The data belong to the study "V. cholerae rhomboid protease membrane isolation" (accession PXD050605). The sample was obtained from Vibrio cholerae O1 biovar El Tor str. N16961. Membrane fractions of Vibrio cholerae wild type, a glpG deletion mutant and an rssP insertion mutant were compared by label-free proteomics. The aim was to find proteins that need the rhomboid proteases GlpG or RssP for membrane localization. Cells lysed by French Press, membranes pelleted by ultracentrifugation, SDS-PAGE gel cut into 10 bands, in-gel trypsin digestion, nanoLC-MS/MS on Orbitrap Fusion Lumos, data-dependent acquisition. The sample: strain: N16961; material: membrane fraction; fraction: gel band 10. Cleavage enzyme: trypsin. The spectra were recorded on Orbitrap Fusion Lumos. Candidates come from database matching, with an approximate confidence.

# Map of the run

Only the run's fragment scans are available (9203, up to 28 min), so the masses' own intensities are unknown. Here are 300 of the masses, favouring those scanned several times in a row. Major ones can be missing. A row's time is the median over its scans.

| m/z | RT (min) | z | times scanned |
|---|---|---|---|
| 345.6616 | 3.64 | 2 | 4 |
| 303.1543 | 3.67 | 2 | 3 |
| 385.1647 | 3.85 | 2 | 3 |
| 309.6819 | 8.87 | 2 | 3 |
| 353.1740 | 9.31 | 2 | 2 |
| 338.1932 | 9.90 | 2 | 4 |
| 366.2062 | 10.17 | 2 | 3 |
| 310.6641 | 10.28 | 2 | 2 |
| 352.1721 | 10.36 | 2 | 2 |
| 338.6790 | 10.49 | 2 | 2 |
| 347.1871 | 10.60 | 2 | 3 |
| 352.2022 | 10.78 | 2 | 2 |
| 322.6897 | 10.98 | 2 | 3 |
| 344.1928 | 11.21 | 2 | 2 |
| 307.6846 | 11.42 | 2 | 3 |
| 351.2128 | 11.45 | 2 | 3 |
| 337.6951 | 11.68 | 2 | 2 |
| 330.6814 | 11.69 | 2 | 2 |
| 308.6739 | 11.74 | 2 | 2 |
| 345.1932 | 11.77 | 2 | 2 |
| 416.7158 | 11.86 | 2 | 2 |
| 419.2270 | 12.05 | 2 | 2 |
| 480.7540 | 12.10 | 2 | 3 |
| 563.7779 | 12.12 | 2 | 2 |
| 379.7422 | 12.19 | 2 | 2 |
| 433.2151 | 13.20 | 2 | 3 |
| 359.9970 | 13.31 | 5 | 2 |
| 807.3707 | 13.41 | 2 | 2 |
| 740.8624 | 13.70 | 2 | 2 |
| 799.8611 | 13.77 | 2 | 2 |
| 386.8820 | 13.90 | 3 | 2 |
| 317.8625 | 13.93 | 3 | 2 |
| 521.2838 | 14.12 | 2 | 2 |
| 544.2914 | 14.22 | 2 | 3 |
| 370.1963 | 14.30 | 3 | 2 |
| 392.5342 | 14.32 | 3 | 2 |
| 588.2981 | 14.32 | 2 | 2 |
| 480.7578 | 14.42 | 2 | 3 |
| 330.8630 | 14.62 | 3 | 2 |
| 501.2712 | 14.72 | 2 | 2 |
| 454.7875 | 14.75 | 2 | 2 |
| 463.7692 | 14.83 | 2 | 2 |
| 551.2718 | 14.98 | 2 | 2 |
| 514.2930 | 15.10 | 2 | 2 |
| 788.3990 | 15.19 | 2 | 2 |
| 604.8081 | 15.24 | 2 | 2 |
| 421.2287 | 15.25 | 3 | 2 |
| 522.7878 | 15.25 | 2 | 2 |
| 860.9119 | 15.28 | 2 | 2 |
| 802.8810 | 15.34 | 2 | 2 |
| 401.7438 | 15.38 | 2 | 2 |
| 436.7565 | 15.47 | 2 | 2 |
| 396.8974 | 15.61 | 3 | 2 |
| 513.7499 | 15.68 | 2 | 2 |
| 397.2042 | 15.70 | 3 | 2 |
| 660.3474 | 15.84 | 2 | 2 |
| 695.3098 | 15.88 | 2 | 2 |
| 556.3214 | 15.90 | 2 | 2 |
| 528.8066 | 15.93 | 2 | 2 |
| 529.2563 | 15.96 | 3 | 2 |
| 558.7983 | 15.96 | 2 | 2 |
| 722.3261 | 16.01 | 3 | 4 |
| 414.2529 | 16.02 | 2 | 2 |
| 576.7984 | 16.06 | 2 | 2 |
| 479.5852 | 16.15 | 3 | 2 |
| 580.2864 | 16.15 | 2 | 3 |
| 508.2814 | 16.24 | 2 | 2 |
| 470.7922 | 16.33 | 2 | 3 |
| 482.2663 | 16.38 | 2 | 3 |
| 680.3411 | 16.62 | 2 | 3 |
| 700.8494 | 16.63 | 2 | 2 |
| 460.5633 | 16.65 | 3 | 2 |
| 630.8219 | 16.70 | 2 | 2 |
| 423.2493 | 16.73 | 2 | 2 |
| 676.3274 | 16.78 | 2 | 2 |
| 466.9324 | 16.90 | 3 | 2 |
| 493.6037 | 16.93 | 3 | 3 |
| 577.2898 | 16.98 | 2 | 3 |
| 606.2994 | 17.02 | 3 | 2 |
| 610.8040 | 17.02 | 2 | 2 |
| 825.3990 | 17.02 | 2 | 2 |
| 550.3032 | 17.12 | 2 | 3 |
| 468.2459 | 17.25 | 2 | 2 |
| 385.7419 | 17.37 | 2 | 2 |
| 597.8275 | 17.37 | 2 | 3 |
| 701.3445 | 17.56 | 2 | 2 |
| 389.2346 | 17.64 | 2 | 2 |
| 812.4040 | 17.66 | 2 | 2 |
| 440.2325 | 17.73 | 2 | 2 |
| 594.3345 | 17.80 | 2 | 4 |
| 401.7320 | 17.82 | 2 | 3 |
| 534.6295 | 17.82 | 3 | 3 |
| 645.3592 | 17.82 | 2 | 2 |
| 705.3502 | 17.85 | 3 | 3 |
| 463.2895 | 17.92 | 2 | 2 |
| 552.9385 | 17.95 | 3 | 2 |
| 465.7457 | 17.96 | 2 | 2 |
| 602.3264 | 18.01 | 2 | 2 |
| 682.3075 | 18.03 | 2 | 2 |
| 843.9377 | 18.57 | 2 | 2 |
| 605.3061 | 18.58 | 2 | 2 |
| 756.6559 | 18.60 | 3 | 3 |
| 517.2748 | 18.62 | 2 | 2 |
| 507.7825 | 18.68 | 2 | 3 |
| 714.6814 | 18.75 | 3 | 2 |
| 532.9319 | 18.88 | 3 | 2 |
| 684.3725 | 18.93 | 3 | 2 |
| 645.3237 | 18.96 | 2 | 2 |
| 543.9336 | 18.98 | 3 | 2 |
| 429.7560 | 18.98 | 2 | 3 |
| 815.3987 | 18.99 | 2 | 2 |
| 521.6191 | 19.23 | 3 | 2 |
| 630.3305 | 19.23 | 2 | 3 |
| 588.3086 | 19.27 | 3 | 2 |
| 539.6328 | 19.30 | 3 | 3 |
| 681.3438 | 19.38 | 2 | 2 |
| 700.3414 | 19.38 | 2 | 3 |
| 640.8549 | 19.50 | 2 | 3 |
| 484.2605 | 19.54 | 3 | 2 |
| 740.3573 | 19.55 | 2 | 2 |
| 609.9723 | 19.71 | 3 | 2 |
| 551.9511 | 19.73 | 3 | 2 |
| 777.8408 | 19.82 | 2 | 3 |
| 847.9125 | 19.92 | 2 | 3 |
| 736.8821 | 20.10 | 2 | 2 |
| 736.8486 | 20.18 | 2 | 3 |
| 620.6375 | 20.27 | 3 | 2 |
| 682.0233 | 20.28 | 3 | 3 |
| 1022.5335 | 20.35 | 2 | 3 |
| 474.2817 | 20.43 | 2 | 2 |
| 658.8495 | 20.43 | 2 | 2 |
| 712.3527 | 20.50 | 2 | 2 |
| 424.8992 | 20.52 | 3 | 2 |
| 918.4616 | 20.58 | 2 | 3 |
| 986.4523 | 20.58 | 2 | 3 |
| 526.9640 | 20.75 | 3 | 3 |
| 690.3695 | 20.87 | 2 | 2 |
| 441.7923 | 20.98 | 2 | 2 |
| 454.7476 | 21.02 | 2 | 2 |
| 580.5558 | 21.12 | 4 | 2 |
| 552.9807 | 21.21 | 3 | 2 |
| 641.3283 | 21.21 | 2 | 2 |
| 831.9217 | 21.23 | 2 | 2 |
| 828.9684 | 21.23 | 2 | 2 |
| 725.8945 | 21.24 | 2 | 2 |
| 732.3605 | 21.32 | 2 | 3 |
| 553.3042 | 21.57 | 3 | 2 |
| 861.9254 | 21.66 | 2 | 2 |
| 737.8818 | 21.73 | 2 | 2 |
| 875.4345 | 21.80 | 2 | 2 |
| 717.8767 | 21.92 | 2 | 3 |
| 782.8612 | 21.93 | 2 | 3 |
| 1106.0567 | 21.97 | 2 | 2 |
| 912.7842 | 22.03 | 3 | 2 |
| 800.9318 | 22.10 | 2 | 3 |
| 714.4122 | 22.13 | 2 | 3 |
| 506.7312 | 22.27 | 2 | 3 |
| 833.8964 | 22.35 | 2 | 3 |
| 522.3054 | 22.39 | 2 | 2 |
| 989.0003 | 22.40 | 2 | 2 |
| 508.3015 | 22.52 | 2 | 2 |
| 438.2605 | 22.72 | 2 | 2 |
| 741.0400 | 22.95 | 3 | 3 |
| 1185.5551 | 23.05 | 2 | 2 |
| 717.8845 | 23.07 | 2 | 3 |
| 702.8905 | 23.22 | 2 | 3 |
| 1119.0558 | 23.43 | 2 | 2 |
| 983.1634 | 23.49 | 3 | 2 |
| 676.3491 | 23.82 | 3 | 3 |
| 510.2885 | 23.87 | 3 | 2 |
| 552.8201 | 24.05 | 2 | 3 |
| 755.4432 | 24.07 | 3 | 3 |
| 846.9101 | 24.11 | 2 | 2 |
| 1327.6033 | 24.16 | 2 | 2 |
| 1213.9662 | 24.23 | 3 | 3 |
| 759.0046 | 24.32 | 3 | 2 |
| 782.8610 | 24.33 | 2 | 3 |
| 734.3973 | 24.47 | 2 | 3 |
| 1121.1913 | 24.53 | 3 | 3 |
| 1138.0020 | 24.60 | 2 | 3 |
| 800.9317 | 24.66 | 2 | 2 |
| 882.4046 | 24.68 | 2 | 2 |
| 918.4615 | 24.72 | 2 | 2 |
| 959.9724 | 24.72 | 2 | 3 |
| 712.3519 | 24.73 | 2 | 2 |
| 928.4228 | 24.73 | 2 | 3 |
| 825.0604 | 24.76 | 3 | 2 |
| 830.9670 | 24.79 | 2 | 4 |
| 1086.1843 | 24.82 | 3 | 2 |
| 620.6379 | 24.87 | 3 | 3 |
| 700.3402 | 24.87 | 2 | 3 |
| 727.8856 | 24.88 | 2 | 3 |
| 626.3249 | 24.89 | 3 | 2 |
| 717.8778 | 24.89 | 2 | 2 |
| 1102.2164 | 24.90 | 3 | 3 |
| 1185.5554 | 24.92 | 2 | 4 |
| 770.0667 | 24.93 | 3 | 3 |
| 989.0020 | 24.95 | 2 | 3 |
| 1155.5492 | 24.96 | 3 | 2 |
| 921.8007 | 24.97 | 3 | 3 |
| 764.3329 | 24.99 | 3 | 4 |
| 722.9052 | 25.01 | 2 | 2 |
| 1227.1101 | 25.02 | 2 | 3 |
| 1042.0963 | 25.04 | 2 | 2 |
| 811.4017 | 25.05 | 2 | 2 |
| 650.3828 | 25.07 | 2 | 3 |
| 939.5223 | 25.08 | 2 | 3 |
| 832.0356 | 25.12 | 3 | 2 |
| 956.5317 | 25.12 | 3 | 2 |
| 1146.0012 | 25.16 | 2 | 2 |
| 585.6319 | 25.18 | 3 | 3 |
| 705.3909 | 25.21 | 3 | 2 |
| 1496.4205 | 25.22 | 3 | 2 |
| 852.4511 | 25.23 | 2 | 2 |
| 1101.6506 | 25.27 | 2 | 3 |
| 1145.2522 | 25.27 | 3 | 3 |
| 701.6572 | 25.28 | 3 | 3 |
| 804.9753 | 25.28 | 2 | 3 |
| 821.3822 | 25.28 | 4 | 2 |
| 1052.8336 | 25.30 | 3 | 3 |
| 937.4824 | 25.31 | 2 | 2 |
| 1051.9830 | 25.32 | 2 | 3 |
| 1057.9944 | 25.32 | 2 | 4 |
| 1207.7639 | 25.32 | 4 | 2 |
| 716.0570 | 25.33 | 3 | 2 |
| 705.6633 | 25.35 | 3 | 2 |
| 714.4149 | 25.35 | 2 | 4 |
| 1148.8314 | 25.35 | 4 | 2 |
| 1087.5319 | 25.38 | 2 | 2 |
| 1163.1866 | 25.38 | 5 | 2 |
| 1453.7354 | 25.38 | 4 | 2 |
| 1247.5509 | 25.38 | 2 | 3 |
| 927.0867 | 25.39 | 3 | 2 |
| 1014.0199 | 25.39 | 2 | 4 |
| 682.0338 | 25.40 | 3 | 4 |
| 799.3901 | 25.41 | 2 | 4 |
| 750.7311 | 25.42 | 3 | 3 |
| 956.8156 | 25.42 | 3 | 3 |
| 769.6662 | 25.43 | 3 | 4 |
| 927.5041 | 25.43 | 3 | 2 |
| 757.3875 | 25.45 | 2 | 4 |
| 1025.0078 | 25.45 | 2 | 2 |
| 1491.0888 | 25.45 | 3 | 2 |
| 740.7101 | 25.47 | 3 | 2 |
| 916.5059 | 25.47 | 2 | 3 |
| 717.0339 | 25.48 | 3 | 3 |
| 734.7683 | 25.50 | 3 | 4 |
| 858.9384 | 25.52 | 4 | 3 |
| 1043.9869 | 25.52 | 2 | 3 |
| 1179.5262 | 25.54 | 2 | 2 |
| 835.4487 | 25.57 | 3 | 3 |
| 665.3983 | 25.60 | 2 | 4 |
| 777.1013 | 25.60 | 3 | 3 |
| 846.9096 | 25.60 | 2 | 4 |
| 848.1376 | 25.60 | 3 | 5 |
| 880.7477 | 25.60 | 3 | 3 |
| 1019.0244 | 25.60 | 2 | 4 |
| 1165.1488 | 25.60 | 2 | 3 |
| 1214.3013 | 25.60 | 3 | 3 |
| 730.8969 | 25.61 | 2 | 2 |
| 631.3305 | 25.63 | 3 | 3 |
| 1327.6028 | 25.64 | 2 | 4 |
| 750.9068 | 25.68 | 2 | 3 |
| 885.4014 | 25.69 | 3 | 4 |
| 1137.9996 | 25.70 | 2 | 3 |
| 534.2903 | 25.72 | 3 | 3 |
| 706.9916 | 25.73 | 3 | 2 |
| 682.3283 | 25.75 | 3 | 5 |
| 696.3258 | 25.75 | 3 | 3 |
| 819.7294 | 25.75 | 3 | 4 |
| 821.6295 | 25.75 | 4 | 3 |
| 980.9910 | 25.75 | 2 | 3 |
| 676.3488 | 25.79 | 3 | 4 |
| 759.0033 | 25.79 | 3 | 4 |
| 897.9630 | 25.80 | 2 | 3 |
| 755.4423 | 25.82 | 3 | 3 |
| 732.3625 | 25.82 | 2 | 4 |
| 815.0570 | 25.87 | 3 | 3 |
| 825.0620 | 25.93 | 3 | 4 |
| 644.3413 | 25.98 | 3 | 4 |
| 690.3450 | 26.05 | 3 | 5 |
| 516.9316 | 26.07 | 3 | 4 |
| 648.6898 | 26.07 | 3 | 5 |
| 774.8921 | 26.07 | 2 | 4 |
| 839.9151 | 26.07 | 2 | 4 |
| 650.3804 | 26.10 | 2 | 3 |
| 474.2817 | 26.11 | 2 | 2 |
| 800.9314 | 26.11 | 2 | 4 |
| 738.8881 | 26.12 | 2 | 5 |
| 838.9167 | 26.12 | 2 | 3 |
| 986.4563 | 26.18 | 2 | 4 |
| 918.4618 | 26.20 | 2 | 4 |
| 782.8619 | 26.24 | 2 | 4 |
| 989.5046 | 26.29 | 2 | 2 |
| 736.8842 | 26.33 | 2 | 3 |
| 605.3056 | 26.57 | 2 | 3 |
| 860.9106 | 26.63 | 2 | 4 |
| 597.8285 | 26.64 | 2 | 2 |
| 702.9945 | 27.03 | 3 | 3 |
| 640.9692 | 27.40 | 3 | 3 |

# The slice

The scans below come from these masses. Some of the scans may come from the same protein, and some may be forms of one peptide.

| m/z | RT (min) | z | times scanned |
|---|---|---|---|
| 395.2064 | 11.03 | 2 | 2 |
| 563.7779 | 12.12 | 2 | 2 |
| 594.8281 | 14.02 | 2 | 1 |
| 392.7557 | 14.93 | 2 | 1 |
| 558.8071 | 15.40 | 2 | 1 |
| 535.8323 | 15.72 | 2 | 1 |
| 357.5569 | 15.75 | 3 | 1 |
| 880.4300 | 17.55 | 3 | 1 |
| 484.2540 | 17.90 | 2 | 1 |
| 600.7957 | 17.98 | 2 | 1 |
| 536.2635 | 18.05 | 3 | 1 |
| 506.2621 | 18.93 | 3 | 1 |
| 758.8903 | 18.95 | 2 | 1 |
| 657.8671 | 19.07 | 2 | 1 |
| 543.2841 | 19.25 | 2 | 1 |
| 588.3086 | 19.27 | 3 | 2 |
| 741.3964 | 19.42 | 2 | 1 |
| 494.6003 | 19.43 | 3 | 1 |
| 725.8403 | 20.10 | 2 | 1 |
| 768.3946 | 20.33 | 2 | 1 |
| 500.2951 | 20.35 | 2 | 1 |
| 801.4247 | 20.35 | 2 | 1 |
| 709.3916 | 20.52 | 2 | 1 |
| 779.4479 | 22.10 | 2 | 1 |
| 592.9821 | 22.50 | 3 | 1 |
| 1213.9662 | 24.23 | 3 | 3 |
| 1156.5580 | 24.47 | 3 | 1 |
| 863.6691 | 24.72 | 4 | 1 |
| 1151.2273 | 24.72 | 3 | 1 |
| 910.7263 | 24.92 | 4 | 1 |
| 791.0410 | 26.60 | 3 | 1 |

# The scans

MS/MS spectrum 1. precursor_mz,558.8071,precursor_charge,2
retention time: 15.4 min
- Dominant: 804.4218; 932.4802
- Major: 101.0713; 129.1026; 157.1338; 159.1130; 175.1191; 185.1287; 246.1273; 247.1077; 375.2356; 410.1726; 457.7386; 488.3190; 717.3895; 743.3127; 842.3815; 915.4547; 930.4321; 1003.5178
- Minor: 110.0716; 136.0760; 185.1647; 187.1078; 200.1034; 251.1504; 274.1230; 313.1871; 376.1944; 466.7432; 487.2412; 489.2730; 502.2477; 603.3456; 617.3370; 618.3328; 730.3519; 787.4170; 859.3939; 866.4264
Peptide matches:
#1 IAQSNDISLR (90%)
Source protein: Methyl-accepting chemotaxis protein (VC_A0663, Q9KLS8)
Peak annotations: 101.0713 -> Q immonium | 157.1338 -> a2 | 175.1191 -> y1 | 185.1287 -> b2 | 200.1034 -> internal AQ | 313.1871 -> b3 | 375.2356 -> y3 | 457.7386 -> y8-H2O++ | 466.7432 -> y8++ | 488.3190 -> y4 | 603.3456 -> y5 | 717.3895 -> y6 | 804.4218 -> y7 | 915.4547 -> y8-NH3 | 932.4802 -> y8 | 1003.5178 -> y9

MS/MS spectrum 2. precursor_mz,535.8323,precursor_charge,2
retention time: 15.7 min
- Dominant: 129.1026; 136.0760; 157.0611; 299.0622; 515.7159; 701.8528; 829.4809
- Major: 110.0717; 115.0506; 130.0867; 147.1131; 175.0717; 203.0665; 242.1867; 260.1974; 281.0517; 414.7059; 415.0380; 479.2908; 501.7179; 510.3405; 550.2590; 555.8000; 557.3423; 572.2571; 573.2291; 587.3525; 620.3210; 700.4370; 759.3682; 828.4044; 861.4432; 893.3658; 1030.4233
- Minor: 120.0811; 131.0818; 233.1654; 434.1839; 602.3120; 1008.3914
Peptide matches:
#1 LKEIINVGGK (99%)
Source protein: RfbL protein (VC_0249, H9L4Q1)
Peak annotations: 129.1026 -> y1-H2O | 130.0867 -> y1-NH3 | 147.1131 -> y1 | 242.1867 -> b2 | 479.2908 -> y9++ | 587.3525 -> y6 | 700.4370 -> y7 | 829.4809 -> y8

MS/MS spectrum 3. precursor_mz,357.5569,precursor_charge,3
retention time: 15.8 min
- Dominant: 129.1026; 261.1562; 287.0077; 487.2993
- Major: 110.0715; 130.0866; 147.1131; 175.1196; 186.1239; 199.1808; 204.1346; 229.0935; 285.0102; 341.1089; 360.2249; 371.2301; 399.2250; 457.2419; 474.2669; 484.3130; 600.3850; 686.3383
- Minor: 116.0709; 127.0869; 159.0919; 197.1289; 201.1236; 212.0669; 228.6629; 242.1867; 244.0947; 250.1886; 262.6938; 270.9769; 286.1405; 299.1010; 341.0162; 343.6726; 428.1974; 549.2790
Peptide matches:
#1 LKEIINVGGK (99%)
Source protein: RfbL protein (VC_0249, H9L4Q1)
Peak annotations: 129.1026 -> y1-H2O | 130.0866 -> y1-NH3 | 147.1131 -> y1 | 186.1239 -> y2-H2O | 204.1346 -> y2 | 242.1867 -> b2 | 261.1562 -> y3 | 360.2249 -> y4 | 371.2301 -> b3 | 457.2419 -> y5-NH3 | 474.2669 -> y5 | 484.3130 -> b4

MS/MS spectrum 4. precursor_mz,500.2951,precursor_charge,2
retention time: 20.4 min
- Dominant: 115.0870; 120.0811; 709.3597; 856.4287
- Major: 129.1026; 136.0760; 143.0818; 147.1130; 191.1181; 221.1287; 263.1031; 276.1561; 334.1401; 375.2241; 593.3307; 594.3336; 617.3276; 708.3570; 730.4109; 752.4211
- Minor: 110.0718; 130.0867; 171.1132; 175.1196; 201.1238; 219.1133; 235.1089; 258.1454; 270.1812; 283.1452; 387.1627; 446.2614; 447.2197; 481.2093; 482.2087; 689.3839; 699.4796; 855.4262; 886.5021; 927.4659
Peptide matches:
#1 IGVNATSLPK (70%)
Source protein: Uncharacterized protein (F0M16_19385, A0A5Q6PDZ8), if the peptide is right
Peak annotations: 129.1026 -> y1-H2O | 130.0867 -> y1-NH3 | 147.1130 -> y1 | 171.1132 -> b2 | 270.1812 -> b3 | 730.4109 -> y7 | 886.5021 -> y9
Likely also present: AAFDFAVEK (2+, m/z 499.25): 143.0818 -> b2 | 276.1561 -> y2 | 375.2241 -> y3 | 446.2614 -> y4 | 593.3307 -> y5 | 708.3570 -> y6 | 855.4262 -> y7

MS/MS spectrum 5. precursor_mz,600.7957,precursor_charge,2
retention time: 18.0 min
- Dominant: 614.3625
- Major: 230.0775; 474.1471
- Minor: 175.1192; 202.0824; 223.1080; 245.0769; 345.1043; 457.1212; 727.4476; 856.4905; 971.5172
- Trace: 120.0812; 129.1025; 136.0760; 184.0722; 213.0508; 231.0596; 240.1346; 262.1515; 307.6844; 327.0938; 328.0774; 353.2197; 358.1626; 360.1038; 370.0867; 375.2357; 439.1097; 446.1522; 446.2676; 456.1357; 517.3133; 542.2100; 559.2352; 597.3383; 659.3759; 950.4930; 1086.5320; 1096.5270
Peptide matches:
#1 SYYQALEQAK (60%)
Source protein: Methyl-accepting chemotaxis protein (VC_A0663, Q9KLS8), if the peptide is right
Peak annotations: 129.1025 -> y1-H2O | 136.0760 -> Y immonium | 223.1080 -> a2 | 659.3759 -> y6 | 950.4930 -> y8 | 1096.5270 -> y9-NH3

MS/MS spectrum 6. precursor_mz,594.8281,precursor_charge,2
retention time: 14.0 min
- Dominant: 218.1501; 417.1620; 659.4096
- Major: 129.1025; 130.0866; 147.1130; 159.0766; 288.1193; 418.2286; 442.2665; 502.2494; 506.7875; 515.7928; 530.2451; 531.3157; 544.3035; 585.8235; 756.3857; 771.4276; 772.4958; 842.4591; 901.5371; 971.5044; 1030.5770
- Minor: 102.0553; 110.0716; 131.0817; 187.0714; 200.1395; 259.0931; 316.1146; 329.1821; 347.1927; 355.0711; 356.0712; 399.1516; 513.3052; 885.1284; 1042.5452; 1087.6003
Peptide matches:
#1 TGEEIKIAEAK (99%)
Source protein: DNA-binding protein HU-beta (hupB, Q9KQS9)
Peak annotations: 102.0553 -> E immonium | 129.1025 -> y1-H2O | 130.0866 -> y1-NH3 | 131.0817 -> a2 | 147.1130 -> y1 | 159.0766 -> b2 | 187.0714 -> internal GE | 200.1395 -> y2-H2O | 218.1501 -> y2 | 259.0931 -> internal EE | 288.1193 -> b3 | 316.1146 -> internal GEE | 329.1821 -> y3-H2O | 347.1927 -> y3 | 399.1516 -> b4-H2O | 417.1620 -> b4 | 418.2286 -> y4 | 442.2665 -> y8-H2O++ | 502.2494 -> a5 | 506.7875 -> y9-H2O++ | 513.3052 -> y5-H2O | 515.7928 -> y9++ | 530.2451 -> b5 | 531.3157 -> y5 | 544.3035 -> y10++ | 585.8235 -> p-H2O++ | 659.4096 -> y6 | 771.4276 -> b7 | 772.4958 -> y7 | 842.4591 -> b8 | 901.5371 -> y8 | 971.5044 -> b9 | 1030.5770 -> y9 | 1042.5452 -> b10 | 1087.6003 -> y10

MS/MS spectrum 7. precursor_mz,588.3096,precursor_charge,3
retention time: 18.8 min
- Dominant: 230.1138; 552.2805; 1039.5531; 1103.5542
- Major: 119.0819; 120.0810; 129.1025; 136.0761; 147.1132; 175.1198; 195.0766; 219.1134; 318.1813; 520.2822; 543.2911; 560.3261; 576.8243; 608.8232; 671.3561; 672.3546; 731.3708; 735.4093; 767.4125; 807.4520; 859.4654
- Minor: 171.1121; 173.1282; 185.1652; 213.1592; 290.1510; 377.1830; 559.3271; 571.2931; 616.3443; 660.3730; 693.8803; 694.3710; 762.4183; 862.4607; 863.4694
Peptide matches:
#1 TQFAVLPM[Oxidation]KDEAQIR (99%)
Source protein: Methyl-accepting chemotaxis protein (VC_1313, Q9KSE4)
Peak annotations: 120.0810 -> F immonium | 171.1121 -> internal AV | 175.1198 -> y1 | 185.1652 -> internal VL-CO | 213.1592 -> internal VL | 219.1134 -> internal FA | 230.1138 -> b2 | 318.1813 -> internal FAV | 377.1830 -> b3 | 520.2822 -> y9-CH4SO++ | 552.2805 -> y9++ | 576.8243 -> y10-CH4SO++ | 608.8232 -> y10++ | 616.3443 -> y5 | 660.3730 -> b6 | 693.8803 -> y12++ | 731.3708 -> y6 | 735.4093 -> y13-CH4SO++ | 767.4125 -> y13++ | 859.4654 -> y7 | 1039.5531 -> y9-CH4SO | 1103.5542 -> y9

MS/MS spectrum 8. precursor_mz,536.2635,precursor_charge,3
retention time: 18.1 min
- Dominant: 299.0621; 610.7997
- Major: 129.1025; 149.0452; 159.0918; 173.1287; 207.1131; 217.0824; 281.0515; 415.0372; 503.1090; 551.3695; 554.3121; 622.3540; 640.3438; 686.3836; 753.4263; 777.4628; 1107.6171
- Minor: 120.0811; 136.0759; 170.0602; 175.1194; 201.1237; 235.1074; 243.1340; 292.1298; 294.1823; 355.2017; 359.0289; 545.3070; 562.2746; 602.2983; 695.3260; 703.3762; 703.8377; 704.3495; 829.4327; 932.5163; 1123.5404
Peptide matches:
#1 TVWPGEEEQTFKR (90%)
Source protein: Methyl-accepting chemotaxis protein (VC_1313, Q9KSE4)
Peak annotations: 120.0811 -> F immonium | 159.0918 -> W immonium | 173.1287 -> a2 | 175.1194 -> y1 | 201.1237 -> b2 | 562.2746 -> y9++ | 610.7997 -> y10++ | 695.3260 -> y11-NH3++ | 703.8377 -> y11++ | 1123.5404 -> y9

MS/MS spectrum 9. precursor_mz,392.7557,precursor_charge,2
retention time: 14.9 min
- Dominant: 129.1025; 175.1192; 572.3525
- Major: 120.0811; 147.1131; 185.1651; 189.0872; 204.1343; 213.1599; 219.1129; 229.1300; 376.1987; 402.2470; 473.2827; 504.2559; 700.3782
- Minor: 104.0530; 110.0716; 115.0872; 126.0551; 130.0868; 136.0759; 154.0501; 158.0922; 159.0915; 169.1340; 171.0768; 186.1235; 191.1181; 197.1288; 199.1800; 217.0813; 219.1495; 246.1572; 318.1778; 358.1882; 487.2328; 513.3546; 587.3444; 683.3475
Peptide matches:
#1 LVVAGVAR (99%)
Source protein: Periplasmic linker protein, putative (VC_1674, Q9KRG8)
Peak annotations: 158.0922 -> y1-NH3 | 175.1192 -> y1 | 185.1651 -> a2 | 213.1599 -> b2 | 229.1300 -> y2-NH3 | 246.1572 -> y2 | 402.2470 -> y4 | 473.2827 -> y5 | 572.3525 -> y6

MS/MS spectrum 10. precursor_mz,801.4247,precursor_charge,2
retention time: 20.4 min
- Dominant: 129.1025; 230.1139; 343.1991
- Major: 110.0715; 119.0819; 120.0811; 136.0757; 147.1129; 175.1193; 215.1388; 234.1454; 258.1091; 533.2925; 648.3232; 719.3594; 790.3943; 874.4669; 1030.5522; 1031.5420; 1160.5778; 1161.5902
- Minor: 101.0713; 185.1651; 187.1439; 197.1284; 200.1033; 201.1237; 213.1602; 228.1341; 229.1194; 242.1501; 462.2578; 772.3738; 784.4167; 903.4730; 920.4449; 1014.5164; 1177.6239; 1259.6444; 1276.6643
Peptide matches:
#1 TQLVEQIAAN[Deamidated]ADISK (99%)
Source protein: DNA-binding protein HU-beta (hupB, Q9KQS9)
Peak annotations: 101.0713 -> Q immonium | 129.1025 -> y1-H2O | 147.1129 -> y1 | 185.1651 -> internal LV-CO | 201.1237 -> internal IS | 213.1602 -> internal LV | 229.1194 -> internal VE | 230.1139 -> b2 | 234.1454 -> y2 | 242.1501 -> internal QL | 258.1091 -> internal EQ | 343.1991 -> b3 | 462.2578 -> y4 | 533.2925 -> y5 | 648.3232 -> y6 | 719.3594 -> y7 | 772.3738 -> y8-H2O | 790.3943 -> y8 | 903.4730 -> y9 | 1014.5164 -> y10-NH3 | 1031.5420 -> y10 | 1160.5778 -> y11 | 1161.5902 -> y11 isotope | 1259.6444 -> y12

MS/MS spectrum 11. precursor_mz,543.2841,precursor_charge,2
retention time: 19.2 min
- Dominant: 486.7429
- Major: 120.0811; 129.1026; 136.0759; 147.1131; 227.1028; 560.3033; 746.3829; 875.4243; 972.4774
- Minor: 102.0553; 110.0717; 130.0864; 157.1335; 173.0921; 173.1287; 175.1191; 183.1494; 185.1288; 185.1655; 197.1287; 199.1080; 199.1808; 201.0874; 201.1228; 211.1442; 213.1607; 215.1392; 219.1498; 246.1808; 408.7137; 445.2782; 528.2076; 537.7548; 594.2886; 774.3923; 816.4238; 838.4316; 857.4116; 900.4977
Peptide matches:
#1 LPEWDAQVK (99%)
Source protein: Energy-dependent translational throttle protein EttA (ettA, Q9KU31)
Peak annotations: 102.0553 -> E immonium | 129.1026 -> y1-H2O | 130.0864 -> y1-NH3 | 147.1131 -> y1 | 183.1494 -> a2 | 199.1080 -> internal PE-CO | 211.1442 -> b2 | 227.1028 -> internal PE | 246.1808 -> y2 | 445.2782 -> y4 | 486.7429 -> y8++ | 528.2076 -> internal PEWD | 560.3033 -> y5 | 746.3829 -> y6 | 857.4116 -> y7-H2O | 875.4243 -> y7 | 972.4774 -> y8

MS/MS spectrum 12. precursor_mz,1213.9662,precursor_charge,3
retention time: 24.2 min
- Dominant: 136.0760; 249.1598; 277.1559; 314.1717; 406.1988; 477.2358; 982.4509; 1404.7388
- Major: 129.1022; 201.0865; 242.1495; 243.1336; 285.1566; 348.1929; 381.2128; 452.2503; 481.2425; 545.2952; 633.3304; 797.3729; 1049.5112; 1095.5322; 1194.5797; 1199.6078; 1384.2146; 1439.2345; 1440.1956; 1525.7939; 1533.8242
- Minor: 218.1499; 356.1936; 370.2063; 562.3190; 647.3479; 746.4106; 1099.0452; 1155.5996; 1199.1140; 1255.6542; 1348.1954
Peptide matches:
#1 YLEALGVQAGQLSIVSYGEEKPLVLGQSEEAYAK (99%)
Source protein: Peptidoglycan-associated lipoprotein (pal, Q9KR12)
Peak annotations: 129.1022 -> y1-H2O | 136.0760 -> Y immonium | 201.0865 -> internal EA | 218.1499 -> y2 | 242.1495 -> internal QL | 243.1336 -> internal LE | 249.1598 -> a2 | 277.1559 -> b2 | 285.1566 -> internal GVQ | 314.1717 -> internal LEA | 356.1936 -> internal GVQA | 370.2063 -> internal AGQL | 381.2128 -> y3 | 406.1988 -> b3 | 452.2503 -> y4 | 477.2358 -> b4 | 647.3479 -> b6 | 746.4106 -> b7 | 797.3729 -> y7 | 982.4509 -> y9 | 1049.5112 -> y19++ | 1095.5322 -> y10 | 1099.0452 -> y20++ | 1155.5996 -> y21++ | 1199.1140 -> y22++ | 1199.6078 -> y22++ isotope | 1255.6542 -> y23++ | 1348.1954 -> y25++ | 1404.7388 -> y13 | 1439.2345 -> y27-NH3++ | 1525.7939 -> y29++

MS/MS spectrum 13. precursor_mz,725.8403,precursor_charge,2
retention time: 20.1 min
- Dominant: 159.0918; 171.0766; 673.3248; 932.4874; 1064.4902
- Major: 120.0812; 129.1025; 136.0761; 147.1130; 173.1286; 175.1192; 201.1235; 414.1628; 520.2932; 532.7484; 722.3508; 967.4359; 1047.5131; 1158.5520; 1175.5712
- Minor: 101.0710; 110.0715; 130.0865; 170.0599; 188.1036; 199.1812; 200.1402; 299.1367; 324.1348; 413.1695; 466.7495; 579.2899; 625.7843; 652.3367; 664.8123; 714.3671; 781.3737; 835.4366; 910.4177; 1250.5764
Relative to scan 8, the neutral mass is about 156.10 Da lighter. The peaks in common include scan 8's b2. Moved by the same mass, divided by the ion's charge: scan 8's y9 to 967.4359 (y8 here), y10++ to 532.7484 (y9++ here), y11++ to 625.7843 (y10++ here).
Peptide matches:
#1 TVWPGEEEQTFK (90%)
Source protein: Methyl-accepting chemotaxis protein (VC_1313, Q9KSE4)
Peak annotations: 101.0710 -> Q immonium | 120.0812 -> F immonium | 129.1025 -> y1-H2O | 130.0865 -> y1-NH3 | 147.1130 -> y1 | 159.0918 -> W immonium | 173.1286 -> a2 | 201.1235 -> b2 | 413.1695 -> internal PGEE | 532.7484 -> y9++ | 625.7843 -> y10++ | 652.3367 -> y5 | 781.3737 -> y6 | 910.4177 -> y7 | 967.4359 -> y8 | 1064.4902 -> y9 | 1250.5764 -> y10

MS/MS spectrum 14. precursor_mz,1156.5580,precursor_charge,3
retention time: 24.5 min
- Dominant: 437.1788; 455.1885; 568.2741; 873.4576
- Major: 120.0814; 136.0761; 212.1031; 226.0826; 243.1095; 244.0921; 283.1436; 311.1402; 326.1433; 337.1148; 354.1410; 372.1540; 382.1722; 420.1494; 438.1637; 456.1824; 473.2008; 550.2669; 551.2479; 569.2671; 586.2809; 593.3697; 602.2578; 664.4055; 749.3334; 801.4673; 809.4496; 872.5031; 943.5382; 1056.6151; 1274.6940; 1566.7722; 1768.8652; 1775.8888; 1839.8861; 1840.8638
Peptide matches:
#1 ENQTIYFAFDNATIASDYEAM[Oxidation]LAAHAAYLVK (99%)
Source protein: Peptidoglycan-associated lipoprotein (pal, Q9KR12)
Peak annotations: 120.0814 -> F immonium | 136.0761 -> Y immonium | 226.0826 -> b2-H2O | 243.1095 -> internal NQ | 244.0921 -> b2 | 283.1436 -> internal YF-CO | 311.1402 -> internal YF | 354.1410 -> b3-H2O | 372.1540 -> b3 | 455.1885 -> b4-H2O | 473.2008 -> b4 | 568.2741 -> b5-H2O | 569.2671 -> b5-NH3 | 586.2809 -> b5 | 593.3697 -> y5 | 664.4055 -> y6 | 749.3334 -> b6 | 801.4673 -> y7 | 872.5031 -> y8 | 943.5382 -> y9 | 1056.6151 -> y10 | 1274.6940 -> y12 | 1566.7722 -> y14 | 1768.8652 -> y16 | 1839.8861 -> y17

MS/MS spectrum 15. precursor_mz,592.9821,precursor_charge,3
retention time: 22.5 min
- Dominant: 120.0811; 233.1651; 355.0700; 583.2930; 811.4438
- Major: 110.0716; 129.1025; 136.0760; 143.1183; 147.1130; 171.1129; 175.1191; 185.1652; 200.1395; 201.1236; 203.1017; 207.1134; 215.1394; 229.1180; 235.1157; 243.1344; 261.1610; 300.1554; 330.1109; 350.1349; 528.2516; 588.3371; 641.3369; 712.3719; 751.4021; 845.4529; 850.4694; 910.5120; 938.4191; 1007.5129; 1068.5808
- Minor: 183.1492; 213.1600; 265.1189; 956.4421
Peptide matches:
#1 FLVDYAGTVVAITHDR (99%)
Source protein: Energy-dependent translational throttle protein EttA (ettA, Q9KU31)
Peak annotations: 110.0716 -> H immonium | 120.0811 -> F immonium | 136.0760 -> Y immonium | 143.1183 -> internal VA-CO | 171.1129 -> internal VA | 175.1191 -> y1 | 185.1652 -> internal LV-CO | 201.1236 -> internal TV | 213.1600 -> internal LV | 215.1394 -> internal IT | 233.1651 -> a2 | 261.1610 -> b2 | 350.1349 -> internal DYA | 528.2516 -> y4 | 641.3369 -> y5 | 712.3719 -> y6 | 811.4438 -> y7 | 910.5120 -> y8 | 1068.5808 -> y10

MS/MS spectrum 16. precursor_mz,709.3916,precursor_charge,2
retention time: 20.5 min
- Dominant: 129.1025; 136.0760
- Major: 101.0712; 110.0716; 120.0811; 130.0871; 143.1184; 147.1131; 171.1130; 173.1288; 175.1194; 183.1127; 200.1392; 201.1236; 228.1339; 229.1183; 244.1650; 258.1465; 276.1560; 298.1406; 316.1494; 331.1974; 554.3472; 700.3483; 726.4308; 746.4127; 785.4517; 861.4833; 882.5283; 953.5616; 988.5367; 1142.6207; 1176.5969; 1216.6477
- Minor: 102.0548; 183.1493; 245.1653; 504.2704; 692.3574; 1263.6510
Peptide matches:
#1 KLC[Carbamidomethyl]QLATVLDEK (90%)
Source protein: N5-carboxyaminoimidazole ribonucleotide synthase (purK, Q9KVT8)
Peak annotations: 101.0712 -> Q immonium | 102.0548 -> E immonium | 129.1025 -> y1-H2O | 130.0871 -> y1-NH3 | 147.1131 -> y1 | 258.1465 -> y2-H2O | 276.1560 -> y2 | 504.2704 -> y4 | 1142.6207 -> b10 | 1176.5969 -> y10
Likely also present: VTDISEQLSLSPK (2+, m/z 708.88): 201.1236 -> b2 | 244.1650 -> y2 | 316.1494 -> b3 | 331.1974 -> y3 | 988.5367 -> y9 | 1216.6477 -> y11

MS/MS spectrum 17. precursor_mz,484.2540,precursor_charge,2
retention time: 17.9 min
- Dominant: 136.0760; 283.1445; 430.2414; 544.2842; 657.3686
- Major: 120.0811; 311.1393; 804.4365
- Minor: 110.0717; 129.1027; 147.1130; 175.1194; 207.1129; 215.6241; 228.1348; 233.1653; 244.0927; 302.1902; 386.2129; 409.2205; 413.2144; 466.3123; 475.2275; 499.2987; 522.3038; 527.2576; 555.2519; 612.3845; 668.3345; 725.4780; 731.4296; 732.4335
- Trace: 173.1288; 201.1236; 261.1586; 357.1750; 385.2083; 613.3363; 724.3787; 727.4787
Peptide matches:
#1 YFINPTGR (99%)
Source protein: S-adenosylmethionine synthase (metK, Q9KUP3)
Peak annotations: 120.0811 -> F immonium | 136.0760 -> Y immonium | 175.1194 -> y1 | 207.1129 -> y4-NH3++ | 215.6241 -> y4++ | 228.1348 -> internal IN | 233.1653 -> internal FI-CO | 261.1586 -> internal FI | 283.1445 -> a2 | 311.1393 -> b2 | 413.2144 -> y4-NH3 | 430.2414 -> y4 | 527.2576 -> y5-NH3 | 544.2842 -> y5 | 657.3686 -> y6 | 804.4365 -> y7

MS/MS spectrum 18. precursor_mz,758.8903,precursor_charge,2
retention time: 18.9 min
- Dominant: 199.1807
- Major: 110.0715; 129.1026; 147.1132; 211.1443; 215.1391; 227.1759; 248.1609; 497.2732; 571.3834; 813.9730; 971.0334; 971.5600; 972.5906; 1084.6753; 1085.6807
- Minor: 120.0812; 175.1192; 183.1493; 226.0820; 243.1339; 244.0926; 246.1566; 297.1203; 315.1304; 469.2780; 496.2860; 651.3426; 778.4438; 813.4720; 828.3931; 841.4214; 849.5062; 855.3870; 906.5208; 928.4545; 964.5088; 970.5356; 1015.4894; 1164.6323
Peptide matches:
#1 SQHSIGSLNAFVEK (90%)
Source protein: Methyl-accepting chemotaxis protein (VC_A0663, Q9KLS8)
Peak annotations: 110.0715 -> H immonium | 120.0812 -> F immonium | 129.1026 -> y1-H2O | 147.1132 -> y1 | 651.3426 -> y12++ | 964.5088 -> y9 | 1164.6323 -> y11

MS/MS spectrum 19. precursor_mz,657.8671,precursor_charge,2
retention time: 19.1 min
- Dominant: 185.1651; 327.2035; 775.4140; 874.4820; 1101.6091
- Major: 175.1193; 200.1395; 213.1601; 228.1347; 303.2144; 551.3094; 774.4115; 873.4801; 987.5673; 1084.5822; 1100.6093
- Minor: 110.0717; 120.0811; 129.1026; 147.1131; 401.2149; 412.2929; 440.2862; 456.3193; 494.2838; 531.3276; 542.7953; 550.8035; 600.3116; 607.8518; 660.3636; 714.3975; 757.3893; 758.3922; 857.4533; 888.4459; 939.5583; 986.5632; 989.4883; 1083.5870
Peptide matches:
#1 VIITSATIDPER (85%)
Source protein: RNA helicase (VC_1382, Q9KS77)
Peak annotations: 175.1193 -> y1 | 185.1651 -> a2 | 213.1601 -> b2 | 401.2149 -> y3 | 888.4459 -> y8 | 989.4883 -> y9

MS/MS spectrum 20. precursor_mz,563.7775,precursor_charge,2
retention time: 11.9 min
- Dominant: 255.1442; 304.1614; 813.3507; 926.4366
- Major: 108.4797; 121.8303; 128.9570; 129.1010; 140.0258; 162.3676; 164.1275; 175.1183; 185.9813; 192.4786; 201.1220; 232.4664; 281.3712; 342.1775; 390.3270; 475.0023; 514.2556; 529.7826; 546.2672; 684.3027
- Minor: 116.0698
Peptide matches:
#1 VTIEGHADER (99%)
Source protein: Peptidoglycan-associated lipoprotein (pal, Q9KR12)
Peak annotations: 175.1183 -> y1 | 201.1220 -> b2 | 304.1614 -> y2 | 684.3027 -> y6 | 813.3507 -> y7 | 926.4366 -> y8

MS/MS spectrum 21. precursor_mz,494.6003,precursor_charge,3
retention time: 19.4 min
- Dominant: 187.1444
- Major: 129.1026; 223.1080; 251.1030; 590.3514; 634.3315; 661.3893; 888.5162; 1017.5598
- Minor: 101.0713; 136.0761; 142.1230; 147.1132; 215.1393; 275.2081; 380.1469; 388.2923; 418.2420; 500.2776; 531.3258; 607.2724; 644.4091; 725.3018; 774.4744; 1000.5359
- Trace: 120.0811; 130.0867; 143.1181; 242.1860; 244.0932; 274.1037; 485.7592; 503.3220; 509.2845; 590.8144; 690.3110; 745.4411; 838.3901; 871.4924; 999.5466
Peptide matches:
#1 TISYENLASDIKK (99%)
Source protein: RfbL protein (VC_0249, H9L4Q1)
Peak annotations: 129.1026 -> y1-H2O | 130.0867 -> y1-NH3 | 136.0761 -> Y immonium | 147.1132 -> y1 | 187.1444 -> a2 | 215.1393 -> b2 | 223.1080 -> internal SY-CO | 242.1860 -> internal IK | 244.0932 -> internal EN | 251.1030 -> internal SY | 274.1037 -> internal ASD | 275.2081 -> y2 | 380.1469 -> internal SYE | 388.2923 -> y3 | 500.2776 -> y9-H2O++ | 503.3220 -> y4 | 509.2845 -> y9++ | 590.3514 -> y5 | 590.8144 -> y10++ | 634.3315 -> y11++ | 661.3893 -> y6 | 690.3110 -> b6-H2O | 774.4744 -> y7 | 871.4924 -> y8-NH3 | 888.5162 -> y8 | 999.5466 -> y9-H2O | 1000.5359 -> y9-NH3 | 1017.5598 -> y9

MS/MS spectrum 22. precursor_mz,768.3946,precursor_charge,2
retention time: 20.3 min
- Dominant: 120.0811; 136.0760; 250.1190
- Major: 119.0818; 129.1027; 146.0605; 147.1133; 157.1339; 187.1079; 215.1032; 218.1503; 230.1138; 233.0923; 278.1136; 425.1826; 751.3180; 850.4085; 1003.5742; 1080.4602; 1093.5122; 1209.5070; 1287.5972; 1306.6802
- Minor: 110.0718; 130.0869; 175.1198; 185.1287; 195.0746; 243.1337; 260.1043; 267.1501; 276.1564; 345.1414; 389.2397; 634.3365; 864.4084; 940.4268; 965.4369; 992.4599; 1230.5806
Peptide matches:
#1 TQDSTGEITTIIEK (90%)
Source protein: Methyl-accepting chemotaxis protein (VC_1313, Q9KSE4)
Peak annotations: 129.1027 -> y1-H2O | 130.0869 -> y1-NH3 | 147.1133 -> y1 | 230.1138 -> b2 | 276.1564 -> y2 | 345.1414 -> b3 | 389.2397 -> y3 | 1003.5742 -> y9 | 1306.6802 -> y12

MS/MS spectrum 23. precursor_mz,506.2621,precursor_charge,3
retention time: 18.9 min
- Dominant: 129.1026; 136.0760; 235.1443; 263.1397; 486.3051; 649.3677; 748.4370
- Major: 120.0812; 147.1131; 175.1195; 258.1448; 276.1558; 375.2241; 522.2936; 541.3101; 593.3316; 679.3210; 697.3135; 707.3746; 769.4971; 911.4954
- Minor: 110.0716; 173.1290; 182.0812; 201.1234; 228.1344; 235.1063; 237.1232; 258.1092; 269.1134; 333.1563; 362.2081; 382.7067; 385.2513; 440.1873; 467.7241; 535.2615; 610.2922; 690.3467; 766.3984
Peptide matches:
#1 SQHSIGSLNAFVEK (99%)
Source protein: Methyl-accepting chemotaxis protein (VC_A0663, Q9KLS8)
Peak annotations: 110.0716 -> H immonium | 120.0812 -> F immonium | 129.1026 -> y1-H2O | 147.1131 -> y1 | 258.1448 -> y2-H2O | 276.1558 -> y2 | 333.1563 -> internal NAF | 375.2241 -> y3 | 440.1873 -> b4 | 522.2936 -> y4 | 535.2615 -> b5-H2O | 593.3316 -> y5 | 610.2922 -> b6 | 679.3210 -> b7-H2O | 690.3467 -> y6-NH3 | 707.3746 -> y6

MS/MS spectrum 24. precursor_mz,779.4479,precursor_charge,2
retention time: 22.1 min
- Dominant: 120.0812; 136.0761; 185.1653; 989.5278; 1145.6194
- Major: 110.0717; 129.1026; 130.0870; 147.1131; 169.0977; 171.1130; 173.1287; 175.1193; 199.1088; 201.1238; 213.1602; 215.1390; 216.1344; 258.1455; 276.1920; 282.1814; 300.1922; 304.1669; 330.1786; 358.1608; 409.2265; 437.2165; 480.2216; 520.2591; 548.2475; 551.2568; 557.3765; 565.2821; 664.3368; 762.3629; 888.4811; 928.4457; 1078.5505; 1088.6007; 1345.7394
Peptide matches:
#1 LVSLGVTSEDAVLVR (99%)
Source protein: RfbL protein (VC_0249, H9L4Q1)
Peak annotations: 175.1193 -> y1 | 185.1653 -> a2 | 213.1602 -> b2 | 258.1455 -> internal SLG | 282.1814 -> b3-H2O | 300.1922 -> b3 | 557.3765 -> y5 | 888.4811 -> y8 | 989.5278 -> y9 | 1088.6007 -> y10 | 1145.6194 -> y11 | 1345.7394 -> y13

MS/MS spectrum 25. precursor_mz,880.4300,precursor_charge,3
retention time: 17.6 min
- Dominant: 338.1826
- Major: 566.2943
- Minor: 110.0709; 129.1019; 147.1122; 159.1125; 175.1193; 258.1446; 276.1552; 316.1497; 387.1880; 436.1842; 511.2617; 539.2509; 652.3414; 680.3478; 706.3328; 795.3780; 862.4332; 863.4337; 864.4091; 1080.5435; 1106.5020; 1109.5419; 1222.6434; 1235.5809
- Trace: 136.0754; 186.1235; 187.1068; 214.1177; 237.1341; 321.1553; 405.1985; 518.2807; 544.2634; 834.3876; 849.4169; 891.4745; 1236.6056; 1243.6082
Peptide matches:
#1 NVENIHLASQEVAQGSQQTAQAC[Carbamidomethyl]R (90%)
Source protein: Methyl-accepting chemotaxis protein (VC_1313, Q9KSE4)
Peak annotations: 110.0709 -> H immonium | 175.1193 -> y1 | 186.1235 -> a2 | 214.1177 -> b2 | 706.3328 -> y6 | 834.3876 -> y7 | 891.4745 -> b8 | 1106.5020 -> y10
Likely also present: SVSQHINTVNYLEEK (2+, m/z 880.95): 147.1122 -> y1 | 187.1068 -> b2 | 276.1552 -> y2 | 405.1985 -> y3 | 518.2807 -> y4 | 652.3414 -> b6 | 1080.5435 -> b10 | 1109.5419 -> y9 | 1243.6082 -> b11

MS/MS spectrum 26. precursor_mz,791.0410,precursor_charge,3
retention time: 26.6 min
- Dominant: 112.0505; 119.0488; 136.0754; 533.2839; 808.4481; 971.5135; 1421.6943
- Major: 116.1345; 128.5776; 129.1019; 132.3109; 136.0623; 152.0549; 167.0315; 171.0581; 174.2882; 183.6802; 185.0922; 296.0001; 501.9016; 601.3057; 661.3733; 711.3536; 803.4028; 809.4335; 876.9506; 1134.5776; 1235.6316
Peptide matches: unknown
Several fragments fit a peptide of similar m/z: ETSADNFAIDATYYFKPNFR (3+, m/z 790.71): 533.2839 -> y4 | 661.3733 -> y5 | 808.4481 -> y6 | 971.5135 -> y7 | 1134.5776 -> y8 | 1421.6943 -> y11

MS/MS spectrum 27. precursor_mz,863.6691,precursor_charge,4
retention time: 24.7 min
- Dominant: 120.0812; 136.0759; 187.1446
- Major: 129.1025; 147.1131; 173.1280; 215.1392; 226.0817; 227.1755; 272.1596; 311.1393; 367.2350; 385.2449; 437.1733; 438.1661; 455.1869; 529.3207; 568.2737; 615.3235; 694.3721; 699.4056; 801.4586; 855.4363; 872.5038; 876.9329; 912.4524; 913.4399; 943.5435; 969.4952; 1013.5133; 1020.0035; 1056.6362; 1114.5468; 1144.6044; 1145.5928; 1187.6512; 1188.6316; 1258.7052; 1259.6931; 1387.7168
Compared with scan 14, this peptide measures about 16.00 Da lighter. Shared peaks include that scan's y7, y8, y9 and y10. Shifted by that mass: scan 14's y12 to 1258.7052.
Peptide matches:
#1 ENQTIYFAFDNATIASDYEAMLAAHAAYLVK (90%)
Source protein: Peptidoglycan-associated lipoprotein (pal, Q9KR12)
Peak annotations: 120.0812 -> F immonium | 129.1025 -> y1-H2O | 136.0759 -> Y immonium | 147.1131 -> y1 | 187.1446 -> internal TI-CO | 215.1392 -> internal TI | 226.0817 -> b2-H2O | 272.1596 -> internal IAS | 311.1393 -> internal YF | 455.1869 -> b4-H2O | 568.2737 -> b5-H2O | 694.3721 -> y13++ | 801.4586 -> y7 | 872.5038 -> y8 | 876.9329 -> y16++ | 912.4524 -> y17++ | 943.5435 -> y9 | 1056.6362 -> y10 | 1187.6512 -> y11 | 1258.7052 -> y12 | 1387.7168 -> y13

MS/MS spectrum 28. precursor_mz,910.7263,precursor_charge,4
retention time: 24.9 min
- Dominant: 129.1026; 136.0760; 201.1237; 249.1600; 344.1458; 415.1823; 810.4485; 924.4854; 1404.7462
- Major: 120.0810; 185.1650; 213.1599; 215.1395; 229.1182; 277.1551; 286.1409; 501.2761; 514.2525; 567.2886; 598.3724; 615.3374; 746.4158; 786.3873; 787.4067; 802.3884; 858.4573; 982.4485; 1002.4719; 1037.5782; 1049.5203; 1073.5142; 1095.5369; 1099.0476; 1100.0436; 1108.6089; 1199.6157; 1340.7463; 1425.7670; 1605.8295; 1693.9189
Same neutral mass as scan 12, in a different charge state. The peaks in common include that scan's b2, b7, y9, y10, y13, y19++ and y20++.
Peptide matches:
#1 YLEALGVQAGQLSIVSYGEEKPLVLGQSEEAYAK (60%)
Source protein: Peptidoglycan-associated lipoprotein (pal, Q9KR12), if the peptide is right
Peak annotations: 129.1026 -> y1-H2O | 136.0760 -> Y immonium | 201.1237 -> y2-NH3 | 249.1600 -> a2 | 277.1551 -> b2 | 746.4158 -> b7 | 924.4854 -> y17++ | 982.4485 -> y9 | 1049.5203 -> y19++ | 1095.5369 -> y10 | 1099.0476 -> y20++ | 1404.7462 -> y13 | 1425.7670 -> b14-H2O

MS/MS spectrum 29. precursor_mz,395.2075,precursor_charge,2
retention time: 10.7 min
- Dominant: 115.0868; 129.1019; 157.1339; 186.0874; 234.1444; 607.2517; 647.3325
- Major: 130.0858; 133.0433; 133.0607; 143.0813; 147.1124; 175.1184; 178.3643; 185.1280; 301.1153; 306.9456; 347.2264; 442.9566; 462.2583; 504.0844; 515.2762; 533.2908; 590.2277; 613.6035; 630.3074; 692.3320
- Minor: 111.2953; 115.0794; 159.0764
Compared with scan 10, this peptide measures about 812.43 Da lighter. The peaks in common include that scan's y1, y2, y4 and y5.
Peptide matches:
#1 AANADISK (99%)
Source protein: DNA-binding protein HU-beta (hupB, Q9KQS9)
Peak annotations: 115.0868 -> a2 | 129.1019 -> y1-H2O | 130.0858 -> y1-NH3 | 143.0813 -> b2 | 147.1124 -> y1 | 186.0874 -> internal AN | 234.1444 -> y2 | 301.1153 -> internal NAD | 347.2264 -> y3 | 462.2583 -> y4 | 515.2762 -> y5-H2O | 533.2908 -> y5 | 630.3074 -> y6-NH3 | 647.3325 -> y6

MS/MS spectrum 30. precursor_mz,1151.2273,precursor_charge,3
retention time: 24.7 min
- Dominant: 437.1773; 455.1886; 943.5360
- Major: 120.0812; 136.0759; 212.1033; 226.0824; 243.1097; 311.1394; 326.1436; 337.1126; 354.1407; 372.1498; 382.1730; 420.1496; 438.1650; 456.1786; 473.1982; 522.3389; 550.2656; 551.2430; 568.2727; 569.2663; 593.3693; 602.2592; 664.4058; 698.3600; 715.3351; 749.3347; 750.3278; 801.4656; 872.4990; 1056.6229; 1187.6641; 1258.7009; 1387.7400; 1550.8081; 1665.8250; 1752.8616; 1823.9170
Same neutral mass as scan 27, in a different charge state and at about the same time. The peaks in common include scan 27's y7, y8, y9, y10, y11, y12 and y13.
Peptide matches:
#1 ENQTIYFAFDNATIASDYEAMLAAHAAYLVK (99%)
Source protein: Peptidoglycan-associated lipoprotein (pal, Q9KR12)
Peak annotations: 120.0812 -> F immonium | 136.0759 -> Y immonium | 226.0824 -> b2-H2O | 243.1097 -> internal NQ | 311.1394 -> internal YF | 354.1407 -> b3-H2O | 372.1498 -> b3 | 455.1886 -> b4-H2O | 456.1786 -> b4-NH3 | 473.1982 -> b4 | 522.3389 -> y4 | 568.2727 -> b5-H2O | 569.2663 -> b5-NH3 | 593.3693 -> y5 | 664.4058 -> y6 | 749.3347 -> b6 | 801.4656 -> y7 | 872.4990 -> y8 | 943.5360 -> y9 | 1056.6229 -> y10 | 1187.6641 -> y11 | 1258.7009 -> y12 | 1387.7400 -> y13 | 1550.8081 -> y14 | 1665.8250 -> y15 | 1752.8616 -> y16 | 1823.9170 -> y17

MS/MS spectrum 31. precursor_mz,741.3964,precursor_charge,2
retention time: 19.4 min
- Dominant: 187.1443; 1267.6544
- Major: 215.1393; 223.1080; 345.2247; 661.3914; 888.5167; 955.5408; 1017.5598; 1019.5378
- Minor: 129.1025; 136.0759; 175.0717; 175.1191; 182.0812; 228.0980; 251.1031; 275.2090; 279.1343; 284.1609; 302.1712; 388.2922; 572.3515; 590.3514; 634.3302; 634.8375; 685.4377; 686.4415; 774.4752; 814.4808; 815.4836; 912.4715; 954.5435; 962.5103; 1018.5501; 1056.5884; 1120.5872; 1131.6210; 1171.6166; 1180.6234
The same neutral mass as scan 21, at another charge and at about the same time. Shared peaks include that scan's y2, y3, y5, y6, y7, y8, y9 and y11++.
Peptide matches:
#1 TISYENLASDIKK (99%)
Source protein: RfbL protein (VC_0249, H9L4Q1)
Peak annotations: 129.1025 -> y1-H2O | 136.0759 -> Y immonium | 187.1443 -> a2 | 215.1393 -> b2 | 223.1080 -> internal SY-CO | 251.1031 -> internal SY | 275.2090 -> y2 | 284.1609 -> b3-H2O | 302.1712 -> b3 | 388.2922 -> y3 | 590.3514 -> y5 | 634.3302 -> y11++ | 634.8375 -> y11++ isotope | 661.3914 -> y6 | 774.4752 -> y7 | 888.5167 -> y8 | 1017.5598 -> y9 | 1180.6234 -> y10 | 1267.6544 -> y11
Likely also present: SSADTGM[Oxidation]ELNIGIR (2+, m/z 740.36): 175.0717 -> b2 | 175.1191 -> y1 | 345.2247 -> y3 | 572.3515 -> y5 | 685.4377 -> y6 | 814.4808 -> y7

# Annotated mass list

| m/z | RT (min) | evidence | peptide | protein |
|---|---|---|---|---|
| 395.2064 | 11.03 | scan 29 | AANADISK | hupB |
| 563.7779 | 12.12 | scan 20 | VTIEGHADER | pal |
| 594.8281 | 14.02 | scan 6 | TGEEIKIAEAK | hupB |
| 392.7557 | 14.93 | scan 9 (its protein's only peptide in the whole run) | LVVAGVAR | Periplasmic linker protein, putative (Q9KRG8) (rests on one peptide) |
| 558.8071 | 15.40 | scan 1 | IAQSNDISLR | Methyl-accepting chemotaxis protein (Q9KLS8) |
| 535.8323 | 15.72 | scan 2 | LKEIINVGGK | RfbL protein (H9L4Q1) |
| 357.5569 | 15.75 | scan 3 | LKEIINVGGK | RfbL protein (H9L4Q1) |
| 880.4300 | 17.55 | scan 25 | NVENIHLASQEVAQGSQQTAQAC[Carbamidomethyl]R | Methyl-accepting chemotaxis protein (Q9KSE4) |
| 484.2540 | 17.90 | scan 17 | YFINPTGR | metK |
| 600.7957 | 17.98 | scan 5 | SYYQALEQAK (uncertain) | Methyl-accepting chemotaxis protein (Q9KLS8), if the peptide is right |
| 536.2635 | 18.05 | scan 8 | TVWPGEEEQTFKR | Methyl-accepting chemotaxis protein (Q9KSE4) |
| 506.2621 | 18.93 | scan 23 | SQHSIGSLNAFVEK | Methyl-accepting chemotaxis protein (Q9KLS8) |
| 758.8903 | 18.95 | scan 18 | SQHSIGSLNAFVEK | Methyl-accepting chemotaxis protein (Q9KLS8) |
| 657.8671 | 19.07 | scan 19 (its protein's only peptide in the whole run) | VIITSATIDPER | RNA helicase (Q9KS77) (rests on one peptide) |
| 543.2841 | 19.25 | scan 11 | LPEWDAQVK | ettA |
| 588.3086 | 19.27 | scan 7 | TQFAVLPM[Oxidation]KDEAQIR | Methyl-accepting chemotaxis protein (Q9KSE4) |
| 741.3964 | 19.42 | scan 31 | TISYENLASDIKK | RfbL protein (H9L4Q1) |
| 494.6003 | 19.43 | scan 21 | TISYENLASDIKK | RfbL protein (H9L4Q1) |
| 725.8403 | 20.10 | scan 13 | TVWPGEEEQTFK | Methyl-accepting chemotaxis protein (Q9KSE4) |
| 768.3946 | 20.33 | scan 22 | TQDSTGEITTIIEK | Methyl-accepting chemotaxis protein (Q9KSE4) |
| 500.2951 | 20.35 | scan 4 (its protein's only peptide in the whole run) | IGVNATSLPK (uncertain) | Uncharacterized protein (A0A5Q6PDZ8), if the peptide is right (rests on one peptide) |
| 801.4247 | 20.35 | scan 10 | TQLVEQIAAN[Deamidated]ADISK | hupB |
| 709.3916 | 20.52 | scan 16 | KLC[Carbamidomethyl]QLATVLDEK | purK |
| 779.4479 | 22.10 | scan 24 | LVSLGVTSEDAVLVR | RfbL protein (H9L4Q1) |
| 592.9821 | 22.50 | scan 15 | FLVDYAGTVVAITHDR | ettA |
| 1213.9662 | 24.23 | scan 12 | YLEALGVQAGQLSIVSYGEEKPLVLGQSEEAYAK | pal |
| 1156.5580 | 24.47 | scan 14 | ENQTIYFAFDNATIASDYEAM[Oxidation]LAAHAAYLVK | pal |
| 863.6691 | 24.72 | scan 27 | ENQTIYFAFDNATIASDYEAMLAAHAAYLVK | pal |
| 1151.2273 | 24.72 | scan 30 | ENQTIYFAFDNATIASDYEAMLAAHAAYLVK | pal |
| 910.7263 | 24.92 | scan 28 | YLEALGVQAGQLSIVSYGEEKPLVLGQSEEAYAK (uncertain) | pal, if the peptide is right |
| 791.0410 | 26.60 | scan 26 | unlabelled | - |

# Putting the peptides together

- Scans 1, 18 and 23: 2 peptides of Methyl-accepting chemotaxis protein (VC_A0663, Q9KLS8). These scans cover residues 270-279 and 400-413 of its 587 residues. Scan 5 may belong here too.
- Scans 2, 3, 21, 24 and 31: 3 peptides of RfbL protein (VC_0249, H9L4Q1). These scans cover residues 26-38, 43-57 and 370-379 of its 471 residues.
- Scans 6, 10 and 29: 3 peptides of DNA-binding protein HU-beta (hupB, Q9KQS9). These scans cover residues 4-18 and 65-75 of its 90 residues.
- Scans 7, 8, 13, 22 and 25: 5 peptides of Methyl-accepting chemotaxis protein (VC_1313, Q9KSE4). These scans cover residues 68-82, 105-117, 421-434 and 501-524 of its 543 residues.
- Scans 11 and 15: 2 peptides of Energy-dependent translational throttle protein EttA (ettA, Q9KU31). These scans cover residues 153-161 and 204-219 of its 555 residues.
- Scans 12, 14, 20, 27 and 30: 3 peptides of Peptidoglycan-associated lipoprotein (pal, Q9KR12). These scans cover residues 66-96, 102-111 and 131-164 of its 172 residues. Scan 28 may belong here too.